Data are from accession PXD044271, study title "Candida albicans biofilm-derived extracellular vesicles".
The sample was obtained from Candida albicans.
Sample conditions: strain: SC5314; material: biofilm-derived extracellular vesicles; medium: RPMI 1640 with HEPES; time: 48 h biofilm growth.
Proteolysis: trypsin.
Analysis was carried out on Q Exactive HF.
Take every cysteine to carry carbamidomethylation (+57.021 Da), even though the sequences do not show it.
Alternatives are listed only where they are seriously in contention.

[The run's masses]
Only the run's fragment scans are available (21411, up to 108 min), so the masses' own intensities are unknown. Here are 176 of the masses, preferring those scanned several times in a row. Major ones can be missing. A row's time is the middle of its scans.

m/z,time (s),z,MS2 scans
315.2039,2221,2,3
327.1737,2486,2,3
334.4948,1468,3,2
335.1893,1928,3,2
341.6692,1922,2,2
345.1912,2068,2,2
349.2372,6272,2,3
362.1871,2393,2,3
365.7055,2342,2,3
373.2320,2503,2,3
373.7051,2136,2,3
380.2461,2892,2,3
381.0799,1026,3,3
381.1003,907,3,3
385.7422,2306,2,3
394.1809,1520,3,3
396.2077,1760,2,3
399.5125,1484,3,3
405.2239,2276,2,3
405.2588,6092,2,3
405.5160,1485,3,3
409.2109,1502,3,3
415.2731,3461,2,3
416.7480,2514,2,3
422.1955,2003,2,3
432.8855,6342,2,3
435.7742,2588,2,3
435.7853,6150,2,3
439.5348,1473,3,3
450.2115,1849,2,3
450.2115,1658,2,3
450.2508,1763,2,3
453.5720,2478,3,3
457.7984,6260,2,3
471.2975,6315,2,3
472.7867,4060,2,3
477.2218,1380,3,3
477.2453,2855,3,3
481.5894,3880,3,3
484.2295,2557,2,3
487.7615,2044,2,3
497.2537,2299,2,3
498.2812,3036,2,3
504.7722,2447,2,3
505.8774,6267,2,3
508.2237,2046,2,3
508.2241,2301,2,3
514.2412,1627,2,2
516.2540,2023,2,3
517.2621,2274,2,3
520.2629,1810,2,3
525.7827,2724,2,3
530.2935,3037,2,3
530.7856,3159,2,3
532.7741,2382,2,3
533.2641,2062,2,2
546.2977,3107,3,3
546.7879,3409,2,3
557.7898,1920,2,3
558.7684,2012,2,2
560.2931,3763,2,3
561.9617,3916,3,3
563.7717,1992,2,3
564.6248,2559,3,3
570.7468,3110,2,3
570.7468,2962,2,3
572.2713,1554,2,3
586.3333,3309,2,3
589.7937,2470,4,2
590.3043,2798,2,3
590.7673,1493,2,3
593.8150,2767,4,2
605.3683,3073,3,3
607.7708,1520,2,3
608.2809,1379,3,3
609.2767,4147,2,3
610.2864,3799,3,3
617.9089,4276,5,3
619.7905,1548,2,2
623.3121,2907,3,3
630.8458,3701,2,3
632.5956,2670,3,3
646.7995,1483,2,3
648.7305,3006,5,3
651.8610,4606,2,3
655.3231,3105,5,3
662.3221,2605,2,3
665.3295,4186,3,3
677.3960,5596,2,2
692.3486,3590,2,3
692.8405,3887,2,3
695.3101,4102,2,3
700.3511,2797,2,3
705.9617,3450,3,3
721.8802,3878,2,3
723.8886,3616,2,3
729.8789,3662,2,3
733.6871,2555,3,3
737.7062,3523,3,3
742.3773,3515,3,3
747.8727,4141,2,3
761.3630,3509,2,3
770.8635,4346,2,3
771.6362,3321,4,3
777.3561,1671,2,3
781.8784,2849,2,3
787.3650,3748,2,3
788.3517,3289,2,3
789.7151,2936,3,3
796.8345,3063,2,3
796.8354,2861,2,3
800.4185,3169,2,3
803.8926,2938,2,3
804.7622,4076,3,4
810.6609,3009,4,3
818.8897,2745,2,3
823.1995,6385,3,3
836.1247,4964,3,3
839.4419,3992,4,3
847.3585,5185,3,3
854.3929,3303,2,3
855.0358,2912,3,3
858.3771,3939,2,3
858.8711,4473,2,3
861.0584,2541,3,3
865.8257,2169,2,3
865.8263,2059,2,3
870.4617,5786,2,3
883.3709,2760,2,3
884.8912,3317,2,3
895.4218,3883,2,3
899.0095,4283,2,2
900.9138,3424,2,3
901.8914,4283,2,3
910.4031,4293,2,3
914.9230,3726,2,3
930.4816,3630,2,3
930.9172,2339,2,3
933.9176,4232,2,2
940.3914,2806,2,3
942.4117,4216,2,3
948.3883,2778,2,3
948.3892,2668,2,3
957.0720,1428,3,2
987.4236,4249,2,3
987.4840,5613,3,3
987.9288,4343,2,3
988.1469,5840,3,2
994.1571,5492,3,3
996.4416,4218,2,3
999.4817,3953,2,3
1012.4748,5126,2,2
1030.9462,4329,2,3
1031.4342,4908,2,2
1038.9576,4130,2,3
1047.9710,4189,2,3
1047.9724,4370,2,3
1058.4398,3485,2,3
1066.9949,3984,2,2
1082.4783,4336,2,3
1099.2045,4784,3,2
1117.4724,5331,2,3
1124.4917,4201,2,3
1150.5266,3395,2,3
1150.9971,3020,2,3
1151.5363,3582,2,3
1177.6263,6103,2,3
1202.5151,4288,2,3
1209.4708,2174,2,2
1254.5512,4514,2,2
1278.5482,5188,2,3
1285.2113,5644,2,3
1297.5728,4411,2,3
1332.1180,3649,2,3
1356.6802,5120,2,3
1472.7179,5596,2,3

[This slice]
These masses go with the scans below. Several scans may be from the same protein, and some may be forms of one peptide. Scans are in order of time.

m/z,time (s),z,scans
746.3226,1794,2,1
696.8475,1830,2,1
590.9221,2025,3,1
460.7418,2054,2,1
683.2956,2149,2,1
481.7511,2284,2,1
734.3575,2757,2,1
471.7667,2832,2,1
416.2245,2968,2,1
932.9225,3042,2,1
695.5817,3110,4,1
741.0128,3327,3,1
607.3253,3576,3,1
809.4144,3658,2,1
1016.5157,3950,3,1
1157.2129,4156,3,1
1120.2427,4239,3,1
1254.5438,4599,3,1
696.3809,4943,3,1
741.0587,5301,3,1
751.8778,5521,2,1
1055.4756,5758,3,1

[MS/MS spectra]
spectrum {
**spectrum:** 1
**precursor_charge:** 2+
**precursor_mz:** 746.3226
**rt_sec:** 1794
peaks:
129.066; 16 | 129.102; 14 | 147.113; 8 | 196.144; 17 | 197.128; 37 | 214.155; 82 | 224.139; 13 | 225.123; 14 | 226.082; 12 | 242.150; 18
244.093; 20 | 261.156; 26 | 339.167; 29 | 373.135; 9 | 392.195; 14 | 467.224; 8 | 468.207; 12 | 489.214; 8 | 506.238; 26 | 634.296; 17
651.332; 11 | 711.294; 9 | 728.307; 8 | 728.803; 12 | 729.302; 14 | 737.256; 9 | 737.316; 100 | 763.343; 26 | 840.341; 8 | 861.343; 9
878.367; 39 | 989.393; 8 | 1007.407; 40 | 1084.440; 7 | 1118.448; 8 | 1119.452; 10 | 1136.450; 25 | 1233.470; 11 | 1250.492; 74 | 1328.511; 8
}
Ion assignments: 147.113 y1 +K, 261.156 y2 +N, 392.195 y3 +M, 506.238 y4 +N, 634.296 y5 +Q, 763.343 y6 +E, 878.367 y7 +D, 1007.407 y8 +E, 1136.450 y9 +E, 1250.492 y10 +N, 242.150 b2 +QI, 729.302 b6, 129.102 y1-H2O, 489.214 y4-NH3, 861.343 y7-NH3, 989.393 y8-H2O, 1118.448 y9-H2O, 1233.470 y10-NH3, 224.139 b2-H2O, 225.123 b2-NH3, 339.167 b3-NH3, 467.224 b4-H2O, 468.207 b4-NH3, 711.294 b6-H2O, 840.341 b7-H2O, 1328.511 b11-NH3, 214.155 a2, 737.316 prec-H2O++, 226.082 int(NE-H2O), 244.093 int(NE), 373.135 int(NEE), 1119.452 y9-H2O isotope
Top hit: QINEEDEQNMNK (very strong, 99%)

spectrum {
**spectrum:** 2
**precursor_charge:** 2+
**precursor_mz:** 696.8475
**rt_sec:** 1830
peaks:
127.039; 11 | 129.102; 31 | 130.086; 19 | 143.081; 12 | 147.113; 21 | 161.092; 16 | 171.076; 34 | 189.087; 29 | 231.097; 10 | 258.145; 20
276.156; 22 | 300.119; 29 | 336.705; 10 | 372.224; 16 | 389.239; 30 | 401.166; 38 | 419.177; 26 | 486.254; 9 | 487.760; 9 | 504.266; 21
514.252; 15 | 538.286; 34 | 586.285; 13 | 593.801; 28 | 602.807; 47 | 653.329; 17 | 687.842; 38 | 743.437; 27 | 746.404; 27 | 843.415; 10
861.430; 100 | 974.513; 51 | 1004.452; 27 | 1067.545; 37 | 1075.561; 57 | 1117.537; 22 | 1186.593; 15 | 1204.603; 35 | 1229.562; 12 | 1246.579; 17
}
Ion assignments: 147.113 y1 +K, 276.156 y2 +E, 389.239 y3 +I, 504.266 y4 +D, 746.404 y6 +NK, 861.430 y7 +D, 974.513 y8 +I, 487.760 y8++, 1075.561 y9 +T, 538.286 y9++, 1204.603 y10 +E, 602.807 y10++, 653.329 y11++ +T, 189.087 b2 +ST, 419.177 b4 +ET, 1004.452 b9, 1117.537 b10 +I, 1246.579 b11 +E, 129.102 y1-H2O, 130.086 y1-NH3, 258.145 y2-H2O, 486.254 y4-H2O, 843.415 y7-H2O, 1186.593 y10-H2O, 593.801 y10-H2O++, 171.076 b2-H2O, 300.119 b3-H2O, 401.166 b4-H2O, 514.252 b5-H2O, 1229.562 b11-NH3, 161.092 a2, 687.842 prec-H2O++, 231.097 int(TE)
Top hit: STETIDNKDIEK (very strong, 99%)

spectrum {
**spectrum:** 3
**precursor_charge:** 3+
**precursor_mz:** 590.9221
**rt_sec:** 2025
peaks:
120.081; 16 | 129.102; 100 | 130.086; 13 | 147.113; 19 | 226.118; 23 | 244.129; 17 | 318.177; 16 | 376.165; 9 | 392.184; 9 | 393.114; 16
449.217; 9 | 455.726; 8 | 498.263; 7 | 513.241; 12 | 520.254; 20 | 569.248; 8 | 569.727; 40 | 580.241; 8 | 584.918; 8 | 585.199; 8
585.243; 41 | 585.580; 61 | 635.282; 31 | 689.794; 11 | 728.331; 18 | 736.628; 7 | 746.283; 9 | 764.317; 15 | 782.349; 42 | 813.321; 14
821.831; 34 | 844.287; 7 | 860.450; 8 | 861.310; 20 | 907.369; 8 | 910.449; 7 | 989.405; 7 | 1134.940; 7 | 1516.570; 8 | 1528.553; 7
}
Ion assignments: 147.113 y1 +K, 318.177 y3 +GN, 449.217 y4 +M, 520.254 y5 +A, 635.282 y6 +D, 782.349 y7 +F, 910.449 y8 +K, 455.726 y8++, 513.241 y9++ +D, 764.317 y13++, 821.831 y14++ +D, 244.129 b2 +KD, 746.283 b6, 861.310 b7 +D, 989.405 b8 +K, 129.102 y1-H2O, 130.086 y1-NH3, 569.248 y10-NH3++, 813.321 y14-NH3++, 226.118 b2-H2O, 844.287 b7-NH3, 584.918 prec-H2O+++, 585.243 prec-NH3+++, 120.081 immonium F, 585.580 prec-NH3+++ isotope
Top hit: KDDEEEDKFDAMGNK (very strong, 99%)

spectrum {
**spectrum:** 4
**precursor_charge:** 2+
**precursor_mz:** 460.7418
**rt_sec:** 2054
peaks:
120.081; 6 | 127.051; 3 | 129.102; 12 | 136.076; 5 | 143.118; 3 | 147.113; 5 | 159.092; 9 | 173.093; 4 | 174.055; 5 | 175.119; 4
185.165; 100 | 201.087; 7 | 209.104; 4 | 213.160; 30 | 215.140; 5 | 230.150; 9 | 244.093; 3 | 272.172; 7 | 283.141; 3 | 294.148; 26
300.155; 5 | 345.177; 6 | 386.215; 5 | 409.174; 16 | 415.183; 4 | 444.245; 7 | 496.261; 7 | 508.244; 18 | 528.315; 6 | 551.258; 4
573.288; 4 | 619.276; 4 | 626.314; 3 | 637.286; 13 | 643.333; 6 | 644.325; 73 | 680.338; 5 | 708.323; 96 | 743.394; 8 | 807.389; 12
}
Ion assignments: 147.113 y1 +K, 294.148 y2 +M[Oxidation], 409.174 y3 +D, 508.244 y4 +V, 637.286 y5 +E, 708.323 y6 +A, 807.389 y7 +V, 213.160 b2 +LV, 129.102 y1-H2O, 230.150 y2-CH4SO, 345.177 y3-CH4SO, 444.245 y4-CH4SO, 573.288 y5-CH4SO, 619.276 y5-H2O, 644.325 y6-CH4SO, 743.394 y7-CH4SO, 185.165 a2, 173.093 int(AE-CO), 201.087 int(AE), 300.155 int(VAE), 415.183 int(AEVD)
Top hit: LVAEVDM[Oxidation]K (very strong, 99%)

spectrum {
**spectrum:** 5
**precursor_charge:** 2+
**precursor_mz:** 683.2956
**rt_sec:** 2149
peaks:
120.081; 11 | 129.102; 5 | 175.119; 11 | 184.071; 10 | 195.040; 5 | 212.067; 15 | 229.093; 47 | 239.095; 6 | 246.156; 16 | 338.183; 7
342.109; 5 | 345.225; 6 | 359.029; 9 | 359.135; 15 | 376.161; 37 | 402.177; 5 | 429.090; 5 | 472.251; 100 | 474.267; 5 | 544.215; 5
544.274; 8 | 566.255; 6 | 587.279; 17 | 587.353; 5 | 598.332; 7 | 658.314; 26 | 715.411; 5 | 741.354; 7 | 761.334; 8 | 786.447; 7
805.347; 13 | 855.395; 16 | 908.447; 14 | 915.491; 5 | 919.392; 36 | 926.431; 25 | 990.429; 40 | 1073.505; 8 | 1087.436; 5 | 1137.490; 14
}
Ion assignments: 175.119 y1 +R, 246.156 y2 +A, 472.251 y4 +PE, 587.279 y5 +D, 658.314 y6 +A, 805.347 y7 +M[Oxidation], 919.392 y8 +N, 990.429 y9 +A, 1137.490 y10 +F, 229.093 b2 +NN, 376.161 b3 +F, 741.354 y7-CH4SO, 855.395 y8-CH4SO, 926.431 y9-CH4SO, 1073.505 y10-CH4SO, 212.067 b2-NH3, 359.135 b3-NH3, 544.215 b5-NH3, 120.081 immonium F
Top hit: NNFANM[Oxidation]ADPEAR (very strong, 99%)

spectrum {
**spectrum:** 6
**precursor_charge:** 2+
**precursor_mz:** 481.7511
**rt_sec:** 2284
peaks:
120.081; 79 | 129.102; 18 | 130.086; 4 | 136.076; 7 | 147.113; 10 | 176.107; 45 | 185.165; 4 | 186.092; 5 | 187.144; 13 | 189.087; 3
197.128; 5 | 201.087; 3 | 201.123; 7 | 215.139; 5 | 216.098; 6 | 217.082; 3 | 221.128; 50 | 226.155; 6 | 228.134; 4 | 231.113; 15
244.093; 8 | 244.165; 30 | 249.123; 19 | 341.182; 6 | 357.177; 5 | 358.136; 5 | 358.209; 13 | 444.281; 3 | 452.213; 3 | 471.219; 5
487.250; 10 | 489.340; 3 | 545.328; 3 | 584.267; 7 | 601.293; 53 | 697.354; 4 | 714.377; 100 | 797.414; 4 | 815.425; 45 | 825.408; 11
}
Ion assignments: 147.113 y1 +K, 244.165 y2 +P, 358.209 y3 +N, 487.250 y4 +E, 601.293 y5 +N, 714.377 y6 +L, 815.425 y7 +T, 249.123 b2 +FT, 129.102 y1-H2O, 130.086 y1-NH3, 226.155 y2-H2O, 341.182 y3-NH3, 584.267 y5-NH3, 697.354 y6-NH3, 797.414 y7-H2O, 231.113 b2-H2O, 221.128 a2, 187.144 int(TL-CO), 197.128 int(TL-H2O), 215.139 int(TL), 216.098 int(NE-CO), 228.134 int(LN), 244.093 int(NE), 357.177 int(LNE), 358.136 int(NEN), 471.219 int(LNEN), 120.081 immonium F
Top hit: FTLNENPK (very strong, 99%)

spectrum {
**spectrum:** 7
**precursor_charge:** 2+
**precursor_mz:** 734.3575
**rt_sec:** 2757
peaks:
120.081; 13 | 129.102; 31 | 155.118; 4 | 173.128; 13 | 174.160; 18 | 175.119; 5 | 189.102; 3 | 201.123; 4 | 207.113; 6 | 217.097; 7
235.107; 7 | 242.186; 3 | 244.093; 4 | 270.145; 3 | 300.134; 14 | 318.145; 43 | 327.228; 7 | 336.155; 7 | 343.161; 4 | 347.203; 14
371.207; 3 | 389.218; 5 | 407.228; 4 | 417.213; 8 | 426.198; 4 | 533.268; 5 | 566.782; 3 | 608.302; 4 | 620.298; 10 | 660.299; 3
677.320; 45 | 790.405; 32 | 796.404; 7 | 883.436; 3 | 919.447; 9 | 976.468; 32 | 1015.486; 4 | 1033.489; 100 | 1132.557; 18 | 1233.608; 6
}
Ion assignments: 175.119 y1 +R, 347.203 y3 +TA, 533.268 y5 +AD, 620.298 y6 +S, 677.320 y7 +G, 790.405 y8 +L, 919.447 y9 +E, 976.468 y10 +G, 1033.489 y11 +G, 1132.557 y12 +V, 566.782 y12++, 1233.608 y13 +T, 235.107 b2 +FS, 336.155 b3 +T, 1015.486 y11-H2O, 608.302 y13-H2O++, 217.097 b2-H2O, 318.145 b3-H2O, 417.213 b4-H2O, 660.299 b7-H2O, 207.113 a2, 173.128 int(TV-CO), 201.123 int(TV), 244.093 int(GGE), 343.161 int(VGGE), 120.081 immonium F
Top hit: FSTVGGELGSADTAR (very strong, 99%)

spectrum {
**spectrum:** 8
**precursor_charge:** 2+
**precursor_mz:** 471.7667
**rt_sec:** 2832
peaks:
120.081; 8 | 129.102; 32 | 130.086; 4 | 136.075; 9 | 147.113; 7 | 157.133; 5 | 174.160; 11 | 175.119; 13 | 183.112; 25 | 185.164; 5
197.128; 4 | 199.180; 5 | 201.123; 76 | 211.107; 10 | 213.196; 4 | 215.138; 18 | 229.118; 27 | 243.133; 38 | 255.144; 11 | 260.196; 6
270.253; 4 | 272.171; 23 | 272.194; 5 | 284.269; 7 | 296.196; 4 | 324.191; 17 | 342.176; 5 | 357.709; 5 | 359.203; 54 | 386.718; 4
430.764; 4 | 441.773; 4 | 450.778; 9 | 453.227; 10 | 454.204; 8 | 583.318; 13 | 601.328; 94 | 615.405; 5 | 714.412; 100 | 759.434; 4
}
Ion assignments: 175.119 y1 +R, 272.171 y2 +P, 359.203 y3 +S, 601.328 y5 +EL, 714.412 y6 +L, 357.709 y6++, 229.118 b2 +EV, 255.144 y2-NH3, 342.176 y3-NH3, 583.318 y5-H2O, 211.107 b2-H2O, 324.191 b3-H2O, 201.123 a2, 215.138 int(LE-CO), 243.133 int(LE)
Top hit: EVLELSPR (very strong, 99%)

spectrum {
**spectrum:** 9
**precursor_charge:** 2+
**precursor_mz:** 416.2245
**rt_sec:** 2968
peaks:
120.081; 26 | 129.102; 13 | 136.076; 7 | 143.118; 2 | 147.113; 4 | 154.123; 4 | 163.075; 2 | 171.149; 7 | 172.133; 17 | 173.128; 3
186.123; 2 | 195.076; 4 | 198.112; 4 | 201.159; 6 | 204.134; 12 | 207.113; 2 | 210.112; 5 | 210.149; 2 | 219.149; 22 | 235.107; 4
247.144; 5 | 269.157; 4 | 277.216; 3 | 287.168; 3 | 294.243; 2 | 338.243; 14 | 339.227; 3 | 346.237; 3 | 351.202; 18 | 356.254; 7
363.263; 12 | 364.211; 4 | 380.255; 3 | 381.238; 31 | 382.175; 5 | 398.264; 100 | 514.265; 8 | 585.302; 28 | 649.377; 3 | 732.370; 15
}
Ion assignments: 147.113 y1 +K, 204.134 y2 +G, 351.202 y3 +F, 514.265 y4 +Y, 585.302 y5 +A, 732.370 y6 +F, 247.144 b2 +VF, 129.102 y1-H2O, 186.123 y2-H2O, 219.149 a2, 382.175 int(FAY), 120.081 immonium F, 136.076 immonium Y
Top hit: VFAYFGK (very strong, 99%)

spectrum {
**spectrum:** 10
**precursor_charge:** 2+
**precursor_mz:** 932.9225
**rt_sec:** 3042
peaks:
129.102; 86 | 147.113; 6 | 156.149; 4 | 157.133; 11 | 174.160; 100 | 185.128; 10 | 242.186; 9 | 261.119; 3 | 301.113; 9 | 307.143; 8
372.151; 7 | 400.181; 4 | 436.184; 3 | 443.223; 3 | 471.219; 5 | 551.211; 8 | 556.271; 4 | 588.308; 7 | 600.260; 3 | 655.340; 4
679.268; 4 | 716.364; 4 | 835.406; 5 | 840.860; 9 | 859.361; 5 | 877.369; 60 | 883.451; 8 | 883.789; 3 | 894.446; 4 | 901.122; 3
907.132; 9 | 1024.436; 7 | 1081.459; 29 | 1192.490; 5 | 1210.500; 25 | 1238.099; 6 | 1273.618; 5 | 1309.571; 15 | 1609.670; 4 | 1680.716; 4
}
Ion assignments: 147.113 y1 +K, 307.143 y2 +C, 436.184 y3 +E, 551.211 y4 +D, 679.268 y5 +Q, 877.369 y7 +PT, 1024.436 y8 +F, 1081.459 y9 +G, 1210.500 y10 +E, 1309.571 y11 +V, 1609.670 y14 +N[Deamidated]GQ, 1680.716 y15 +A, 840.860 y15++, 185.128 b2 +AI, 556.271 b6, 655.340 b7 +V, 129.102 y1-H2O, 859.361 y7-H2O, 1192.490 y10-H2O, 157.133 a2, 301.113 int(N[Deamidated]GQ), 372.151 int(AN[Deamidated]GQ), 400.181 int(N[Deamidated]GQV)
Top hit: AIAN[Deamidated]GQVEGFPTQDECK (strong, 95%)

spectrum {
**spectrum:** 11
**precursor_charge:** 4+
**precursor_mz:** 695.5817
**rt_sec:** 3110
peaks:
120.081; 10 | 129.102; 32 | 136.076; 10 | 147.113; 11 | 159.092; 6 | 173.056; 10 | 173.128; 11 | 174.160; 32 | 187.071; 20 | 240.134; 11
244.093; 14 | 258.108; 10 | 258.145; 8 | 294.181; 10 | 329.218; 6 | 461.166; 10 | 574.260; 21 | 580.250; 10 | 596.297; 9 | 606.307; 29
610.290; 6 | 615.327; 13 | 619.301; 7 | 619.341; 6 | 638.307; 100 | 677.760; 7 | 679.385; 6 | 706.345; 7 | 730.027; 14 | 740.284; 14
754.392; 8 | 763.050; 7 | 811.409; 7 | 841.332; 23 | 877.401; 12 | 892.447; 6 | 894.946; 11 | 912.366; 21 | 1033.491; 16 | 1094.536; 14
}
Ion assignments: 147.113 y1 +K, 294.181 y2 +F, 619.341 y5 +PVE, 754.392 y13++, 894.946 y16++ +GSH, 1094.536 y20++, 730.027 y20+++, 763.050 y21+++ +V, 173.056 b2 +DG, 244.093 b3 +A, 129.102 y1-H2O, 240.134 int(LGS-H2O), 258.145 int(LGS), 120.081 immonium F, 136.076 immonium Y
Top hit: DGAM[Oxidation]TVN[Deamidated]GNLGSHPNYLASDKPVEFK with an M+1 precursor (moderate, 75%); or DGAM[Oxidation]TVNGN[Deamidated]LGSHPNYLASDKPVEFK with an M+1 precursor (very weak, 10%)

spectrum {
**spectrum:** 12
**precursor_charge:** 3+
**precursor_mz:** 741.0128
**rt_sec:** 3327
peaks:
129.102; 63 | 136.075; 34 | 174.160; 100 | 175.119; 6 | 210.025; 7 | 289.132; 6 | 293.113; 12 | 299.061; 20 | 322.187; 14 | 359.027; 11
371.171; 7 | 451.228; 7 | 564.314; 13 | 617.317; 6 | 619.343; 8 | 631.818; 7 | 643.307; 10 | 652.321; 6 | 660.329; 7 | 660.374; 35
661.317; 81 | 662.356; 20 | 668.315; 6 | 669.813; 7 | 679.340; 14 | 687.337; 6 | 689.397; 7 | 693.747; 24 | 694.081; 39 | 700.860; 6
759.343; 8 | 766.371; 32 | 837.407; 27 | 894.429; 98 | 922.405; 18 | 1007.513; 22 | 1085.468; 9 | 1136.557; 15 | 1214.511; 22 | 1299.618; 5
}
Ion assignments: 175.119 y1 +R, 322.187 y2 +F, 451.228 y3 +E, 564.314 y4 +L, 679.340 y5 +D, 766.371 y6 +S, 837.407 y7 +A, 894.429 y8 +G, 1007.513 y9 +L, 1136.557 y10 +E, 1299.618 y11 +Y, 289.132 b2 +KC, 759.343 b7, 922.405 b8 +Y, 1085.468 b9 +Y, 1214.511 b10 +E, 371.171 b7-H2O++, 293.113 int(YE), 136.075 immonium Y
Top hit: KCPSAQSYYELGASDLEFR (very strong, 99%)

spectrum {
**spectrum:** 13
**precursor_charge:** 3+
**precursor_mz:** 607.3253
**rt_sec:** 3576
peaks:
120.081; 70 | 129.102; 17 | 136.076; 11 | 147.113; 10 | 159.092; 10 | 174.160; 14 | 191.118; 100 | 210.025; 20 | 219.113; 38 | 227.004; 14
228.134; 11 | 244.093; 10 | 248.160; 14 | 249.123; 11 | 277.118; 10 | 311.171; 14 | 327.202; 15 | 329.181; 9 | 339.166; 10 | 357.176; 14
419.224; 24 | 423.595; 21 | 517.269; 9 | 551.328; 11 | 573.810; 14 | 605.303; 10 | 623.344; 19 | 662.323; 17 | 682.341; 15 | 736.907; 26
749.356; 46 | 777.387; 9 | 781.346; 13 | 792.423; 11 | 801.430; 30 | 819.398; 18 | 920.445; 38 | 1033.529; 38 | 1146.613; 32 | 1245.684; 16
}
Ion assignments: 147.113 y1 +K, 248.160 y2 +T, 682.341 y6, 819.398 y7 +H, 920.445 y8 +T, 1033.529 y9 +I, 517.269 y9++, 1146.613 y10 +I, 573.810 y10++, 1245.684 y11 +V, 623.344 y11++, 736.907 y14++ +GGI, 801.430 y15++ +E, 219.113 b2 +AF, 129.102 y1-H2O, 792.423 y15-H2O++, 191.118 a2, 228.134 int(GGI), 244.093 int(EGG), 249.123 int(FT), 277.118 int(FE), 327.202 int(GGIV), 357.176 int(EGGI), 120.081 immonium F
Top hit: AFEGGIVIITHSAEFTK (very strong, 99%)

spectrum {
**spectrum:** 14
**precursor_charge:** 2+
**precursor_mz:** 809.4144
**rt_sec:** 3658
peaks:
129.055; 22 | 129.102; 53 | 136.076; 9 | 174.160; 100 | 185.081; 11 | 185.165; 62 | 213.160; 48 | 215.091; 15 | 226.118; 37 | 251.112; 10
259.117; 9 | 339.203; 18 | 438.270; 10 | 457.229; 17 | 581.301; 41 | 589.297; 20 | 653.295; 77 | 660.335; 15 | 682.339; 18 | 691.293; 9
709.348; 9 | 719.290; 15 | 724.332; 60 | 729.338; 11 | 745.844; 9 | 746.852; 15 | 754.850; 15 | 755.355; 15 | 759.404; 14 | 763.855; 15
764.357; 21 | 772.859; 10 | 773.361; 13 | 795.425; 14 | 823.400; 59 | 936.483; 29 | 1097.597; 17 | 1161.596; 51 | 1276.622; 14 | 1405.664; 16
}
Ion assignments: 653.295 y5, 724.332 y6 +A, 823.400 y7 +V, 936.483 y8 +I, 1161.596 y10 +PQ, 581.301 y10++, 1276.622 y11 +D, 1405.664 y12 +E, 213.160 b2 +LV, 457.229 b4 +ED, 682.339 b6 +PQ, 795.425 b7 +I, 129.102 y1-H2O, 589.297 y5-CH4SO, 660.335 y6-CH4SO, 759.404 y7-CH4SO, 1097.597 y10-CH4SO, 185.165 a2, 226.118 int(PQ), 339.203 int(PQI), 438.270 int(PQIV)
Top hit: LVEDPQIVAPFM[Oxidation]DK (very strong, 99%)

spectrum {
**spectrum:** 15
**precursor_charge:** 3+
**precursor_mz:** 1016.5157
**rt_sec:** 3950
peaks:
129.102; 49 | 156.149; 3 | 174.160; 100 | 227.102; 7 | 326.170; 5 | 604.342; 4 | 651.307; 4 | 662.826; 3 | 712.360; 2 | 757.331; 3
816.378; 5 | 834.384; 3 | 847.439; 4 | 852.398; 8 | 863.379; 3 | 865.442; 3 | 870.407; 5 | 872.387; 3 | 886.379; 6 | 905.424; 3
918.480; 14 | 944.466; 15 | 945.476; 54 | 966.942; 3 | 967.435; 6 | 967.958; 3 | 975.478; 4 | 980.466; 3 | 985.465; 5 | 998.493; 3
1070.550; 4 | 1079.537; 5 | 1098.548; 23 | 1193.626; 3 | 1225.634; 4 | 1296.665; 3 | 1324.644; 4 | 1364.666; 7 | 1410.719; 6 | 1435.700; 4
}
Ion assignments: 651.307 y5, 865.442 y7 +TL, 1079.537 y9 +DV, 1364.666 y12 +GDI, 1435.700 y13 +A, 985.465 b10, 1098.548 b11 +I, 1324.644 b13 +PE, 662.826 b13++, 712.360 b14++ +V, 129.102 y1-H2O, 975.478 b20-H2O++, 1070.550 a11
Top hit: RVGAVGENDSIPEVSTAGDIDVTLNEFNK with an M+1 precursor (strong, 90%)

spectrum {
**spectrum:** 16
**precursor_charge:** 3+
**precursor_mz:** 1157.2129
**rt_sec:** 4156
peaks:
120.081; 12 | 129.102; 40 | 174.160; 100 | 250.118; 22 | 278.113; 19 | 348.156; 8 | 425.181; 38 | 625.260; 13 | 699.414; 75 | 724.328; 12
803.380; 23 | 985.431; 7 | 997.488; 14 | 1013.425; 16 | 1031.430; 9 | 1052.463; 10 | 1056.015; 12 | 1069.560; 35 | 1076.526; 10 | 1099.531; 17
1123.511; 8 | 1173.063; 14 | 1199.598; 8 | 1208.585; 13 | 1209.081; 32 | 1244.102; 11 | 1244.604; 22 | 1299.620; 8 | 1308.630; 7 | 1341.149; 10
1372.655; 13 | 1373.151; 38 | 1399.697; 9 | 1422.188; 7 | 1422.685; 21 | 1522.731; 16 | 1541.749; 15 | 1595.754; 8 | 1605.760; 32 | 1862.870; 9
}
Ion assignments: 699.414 y6, 1069.560 y10, 1605.760 y14, 803.380 y14++, 1056.015 y19++, 1099.531 y20++ +S, 1173.063 y21++ +F, 1208.585 y22++ +A, 1244.102 y23++ +A, 1372.655 y25++ +EQ, 1422.188 y26++ +V, 1595.754 y29++ +FAE, 278.113 b2 +NY, 425.181 b3 +F, 625.260 b5 +AE, 724.328 b6 +V, 1052.463 b9 +EQA, 1123.511 b10 +A, 1862.870 b17, 1541.749 y14-CH4SO, 1299.620 y24-NH3++, 250.118 a2, 348.156 int(FAE), 120.081 immonium F, 1209.081 y22++ isotope, 1244.604 y23++ isotope, 1373.151 y25++ isotope, 1422.685 y26++ isotope
Top hit: NYFAEVEQAAFSPAHTVPYM[Oxidation]EPSADPVLQSR with an M+2 precursor (strong, 90%)

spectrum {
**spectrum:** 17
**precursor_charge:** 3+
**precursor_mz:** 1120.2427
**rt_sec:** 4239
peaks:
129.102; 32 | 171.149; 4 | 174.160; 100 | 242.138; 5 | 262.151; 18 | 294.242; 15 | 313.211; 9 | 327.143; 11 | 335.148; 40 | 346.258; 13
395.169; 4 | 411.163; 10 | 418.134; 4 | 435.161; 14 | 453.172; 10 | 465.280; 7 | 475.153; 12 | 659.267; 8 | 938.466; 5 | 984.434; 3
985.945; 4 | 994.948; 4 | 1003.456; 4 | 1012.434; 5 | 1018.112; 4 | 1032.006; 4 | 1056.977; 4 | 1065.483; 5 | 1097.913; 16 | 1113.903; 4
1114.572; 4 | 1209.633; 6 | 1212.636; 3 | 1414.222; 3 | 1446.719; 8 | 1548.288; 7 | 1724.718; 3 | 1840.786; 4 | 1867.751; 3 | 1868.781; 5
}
Ion assignments: none
Top hit: no peptide assigned

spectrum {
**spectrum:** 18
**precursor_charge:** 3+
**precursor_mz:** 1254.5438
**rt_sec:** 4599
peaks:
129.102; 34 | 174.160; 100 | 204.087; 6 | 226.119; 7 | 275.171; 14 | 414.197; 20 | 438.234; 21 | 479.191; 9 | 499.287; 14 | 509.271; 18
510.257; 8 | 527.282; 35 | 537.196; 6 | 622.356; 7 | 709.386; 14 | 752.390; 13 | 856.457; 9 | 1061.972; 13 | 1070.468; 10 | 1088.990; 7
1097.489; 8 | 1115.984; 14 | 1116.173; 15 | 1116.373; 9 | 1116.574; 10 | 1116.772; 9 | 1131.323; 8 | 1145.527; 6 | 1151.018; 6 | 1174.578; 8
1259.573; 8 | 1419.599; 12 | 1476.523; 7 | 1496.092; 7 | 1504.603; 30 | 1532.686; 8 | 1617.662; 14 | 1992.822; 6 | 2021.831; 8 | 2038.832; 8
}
Ion assignments: 275.171 y3 +GAK, 438.234 y4 +Y, 509.271 y5 +A, 622.356 y6 +L, 709.386 y7 +S, 856.457 y8 +F, 1145.527 y10 +CE, 1259.573 y11 +N, 1419.599 y12 +C, 1532.686 y13 +L, 1504.603 y26++, 414.197 b4, 527.282 b5 +I, 752.390 b7 +PQ, 129.102 y1-H2O, 1496.092 y26-NH3++, 510.257 b5-NH3, 499.287 a5, 226.119 int(PQ)
Top hit: AIDNIPQPPSFEDEEDEGEDLCNCEFSLAYGAK with an M+2 precursor (strong, 90%)

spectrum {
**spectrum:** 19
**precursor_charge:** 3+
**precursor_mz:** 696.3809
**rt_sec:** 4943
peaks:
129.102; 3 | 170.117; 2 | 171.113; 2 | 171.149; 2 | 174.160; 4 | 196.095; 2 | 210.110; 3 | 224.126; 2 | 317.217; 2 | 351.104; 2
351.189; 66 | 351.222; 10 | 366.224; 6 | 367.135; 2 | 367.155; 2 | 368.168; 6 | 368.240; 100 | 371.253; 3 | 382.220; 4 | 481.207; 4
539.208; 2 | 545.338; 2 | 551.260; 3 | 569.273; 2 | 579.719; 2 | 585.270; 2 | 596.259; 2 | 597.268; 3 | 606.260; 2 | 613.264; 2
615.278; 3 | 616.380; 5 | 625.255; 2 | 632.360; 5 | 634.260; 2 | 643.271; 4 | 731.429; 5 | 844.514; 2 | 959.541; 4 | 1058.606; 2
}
Ion assignments: 317.217 y3 +AVK, 632.360 y6 +SEV, 731.429 y7 +V, 844.514 y8 +L, 959.541 y9 +D, 1058.606 y10 +V, 171.113 b2 +GL, 129.102 y1-H2O
Top hit: GLSPSVEPYVVDLVSEVAVK (strong, 90%)

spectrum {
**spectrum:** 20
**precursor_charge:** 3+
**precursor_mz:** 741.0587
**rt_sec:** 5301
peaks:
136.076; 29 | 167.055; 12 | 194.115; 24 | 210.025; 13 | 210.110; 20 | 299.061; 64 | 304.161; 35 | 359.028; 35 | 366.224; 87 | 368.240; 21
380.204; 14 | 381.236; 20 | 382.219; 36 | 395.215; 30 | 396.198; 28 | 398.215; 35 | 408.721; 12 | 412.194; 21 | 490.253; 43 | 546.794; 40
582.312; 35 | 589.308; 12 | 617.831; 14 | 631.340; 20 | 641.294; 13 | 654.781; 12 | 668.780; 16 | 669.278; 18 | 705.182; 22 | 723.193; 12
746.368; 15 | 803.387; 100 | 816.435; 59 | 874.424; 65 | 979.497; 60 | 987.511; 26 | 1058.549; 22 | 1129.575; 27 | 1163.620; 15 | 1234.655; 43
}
Ion assignments: 304.161 y2 +ER, 631.340 y5 +LVD, 746.368 y6 +D, 803.387 y7 +G, 874.424 y8 +A, 987.511 y9 +I, 1058.549 y10 +A, 1129.575 y11 +A, 589.308 b5, 816.435 b7 +LN, 408.721 b7++, 979.497 b8 +Y, 490.253 b8++, 546.794 b9++ +I, 1163.620 b10 +A, 582.312 b10++, 1234.655 b11 +A, 617.831 b11++, 136.076 immonium Y
Top hit: RFDVALNYIAAIAGDLVDER (very strong, 99%)

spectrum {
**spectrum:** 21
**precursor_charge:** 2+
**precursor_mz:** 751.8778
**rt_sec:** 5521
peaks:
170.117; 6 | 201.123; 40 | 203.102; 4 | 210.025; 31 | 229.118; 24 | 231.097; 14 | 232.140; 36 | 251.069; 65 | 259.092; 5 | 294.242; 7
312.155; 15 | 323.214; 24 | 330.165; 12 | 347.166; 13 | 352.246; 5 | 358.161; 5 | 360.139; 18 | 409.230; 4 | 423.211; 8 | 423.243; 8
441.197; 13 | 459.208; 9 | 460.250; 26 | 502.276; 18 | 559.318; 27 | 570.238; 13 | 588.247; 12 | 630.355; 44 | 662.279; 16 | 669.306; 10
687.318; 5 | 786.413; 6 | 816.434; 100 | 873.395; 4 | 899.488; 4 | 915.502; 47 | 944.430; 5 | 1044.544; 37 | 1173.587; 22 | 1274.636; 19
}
Ion assignments: 232.140 y2 +GR, 347.166 y3 +D, 460.250 y4 +L, 559.318 y5 +V, 630.355 y6 +A, 816.434 y7 +W, 915.502 y8 +V, 1044.544 y9 +E, 1173.587 y10 +E, 1274.636 y11 +T, 229.118 b2 +DL, 330.165 b3 +T, 459.208 b4 +E, 588.247 b5 +E, 687.318 b6 +V, 873.395 b7 +W, 944.430 b8 +A, 312.155 b3-H2O, 441.197 b4-H2O, 570.238 b5-H2O, 669.306 b6-H2O, 201.123 a2, 203.102 int(TE-CO), 231.097 int(TE), 259.092 int(EE), 358.161 int(EEV), 360.139 int(TEE)
Top hit: DLTEEVWAVLDGR (very strong, 99%)

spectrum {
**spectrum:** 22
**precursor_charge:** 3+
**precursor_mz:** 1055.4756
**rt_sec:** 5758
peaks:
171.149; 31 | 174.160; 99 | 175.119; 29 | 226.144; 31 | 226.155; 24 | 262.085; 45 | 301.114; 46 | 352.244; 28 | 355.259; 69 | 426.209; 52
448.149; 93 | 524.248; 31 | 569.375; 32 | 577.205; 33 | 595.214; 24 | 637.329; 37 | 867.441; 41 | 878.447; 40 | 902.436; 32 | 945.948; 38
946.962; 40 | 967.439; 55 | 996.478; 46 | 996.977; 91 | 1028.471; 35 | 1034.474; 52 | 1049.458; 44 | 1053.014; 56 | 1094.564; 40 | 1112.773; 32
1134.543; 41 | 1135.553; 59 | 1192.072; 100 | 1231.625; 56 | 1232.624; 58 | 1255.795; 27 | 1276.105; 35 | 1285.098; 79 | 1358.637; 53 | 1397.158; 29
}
Ion assignments: 175.119 y1 +R, 524.248 y4 +FSD, 637.329 y5 +L, 867.441 y7 +MV, 1094.564 y9 +QV, 1231.625 y10 +H, 902.436 y15++, 945.948 y16++ +S, 996.478 y17++ +T, 1053.014 y18++ +L, 1134.543 y19++ +Y, 1192.072 y20++ +D, 1285.098 y21++ +W, 1358.637 y22++ +F, 301.114 b3 +DAN, 448.149 b4 +M[Oxidation], 595.214 b5 +F, 1276.105 y21-H2O++, 577.205 b5-H2O, 1049.458 prec-NH3+++, 262.085 int(NM[Oxidation]), 996.977 y17++ isotope, 1232.624 y10 isotope
Top hit: DANM[Oxidation]FWDYLTSNEESIHQVMVLFSDR with an M+1 precursor (very strong, 99%)

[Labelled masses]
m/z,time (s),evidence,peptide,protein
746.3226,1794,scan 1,QINEEDEQNMNK,CEF3
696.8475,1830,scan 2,STETIDNKDIEK,CEF3
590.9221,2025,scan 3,KDDEEEDKFDAMGNK,CEF3
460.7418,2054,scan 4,LVAEVDM[Oxidation]K,CEF3
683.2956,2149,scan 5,NNFANM[Oxidation]ADPEAR,CEF3
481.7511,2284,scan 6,FTLNENPK,CAT1
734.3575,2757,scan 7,FSTVGGELGSADTAR,CAT1
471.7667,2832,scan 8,EVLELSPR,CAT1
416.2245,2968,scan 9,VFAYFGK,CAT1
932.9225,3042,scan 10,AIAN[Deamidated]GQVEGFPTQDECK,CEF3
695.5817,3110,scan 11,DGAM[Oxidation]TVN[Deamidated]GNLGSHPNYLASDKPVEFK with an M+1 precursor (uncertain),CAT1
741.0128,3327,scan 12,KCPSAQSYYELGASDLEFR,CEF3
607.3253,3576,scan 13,AFEGGIVIITHSAEFTK,CEF3
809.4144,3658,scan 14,LVEDPQIVAPFM[Oxidation]DK,CEF3
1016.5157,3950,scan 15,RVGAVGENDSIPEVSTAGDIDVTLNEFNK with an M+1 precursor,CEF3
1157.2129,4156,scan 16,NYFAEVEQAAFSPAHTVPYM[Oxidation]EPSADPVLQSR with an M+2 precursor,CAT1
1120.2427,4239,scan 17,unknown,-
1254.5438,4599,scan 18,AIDNIPQPPSFEDEEDEGEDLCNCEFSLAYGAK with an M+2 precursor,CEF3
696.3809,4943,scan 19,GLSPSVEPYVVDLVSEVAVK,CEF3
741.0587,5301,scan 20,RFDVALNYIAAIAGDLVDER,CEF3
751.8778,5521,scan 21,DLTEEVWAVLDGR,CEF3
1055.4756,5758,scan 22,DANM[Oxidation]FWDYLTSNEESIHQVMVLFSDR with an M+1 precursor,CAT1

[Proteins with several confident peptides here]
- Scans 1, 2, 3, 4, 5, 10, 12, 13, 14, 15, 18, 19, 20 and 21: 14 peptides of Elongation factor 3 (CEF3, P25997). These scans cover residues 82-101, 200-211, 279-292, 299-310, 322-350, 360-379, 414-446, 478-494, 636-654, 780-791, 857-864, 946-975 and 996-1010 of its 1050 residues.
- Scans 6, 7, 8, 9, 11, 16 and 22: 7 peptides of Peroxisomal catalase (CAT1, O13289). These scans cover residues 91-105, 156-181, 294-332, 368-393, 459-465 and 477-484 of its 485 residues.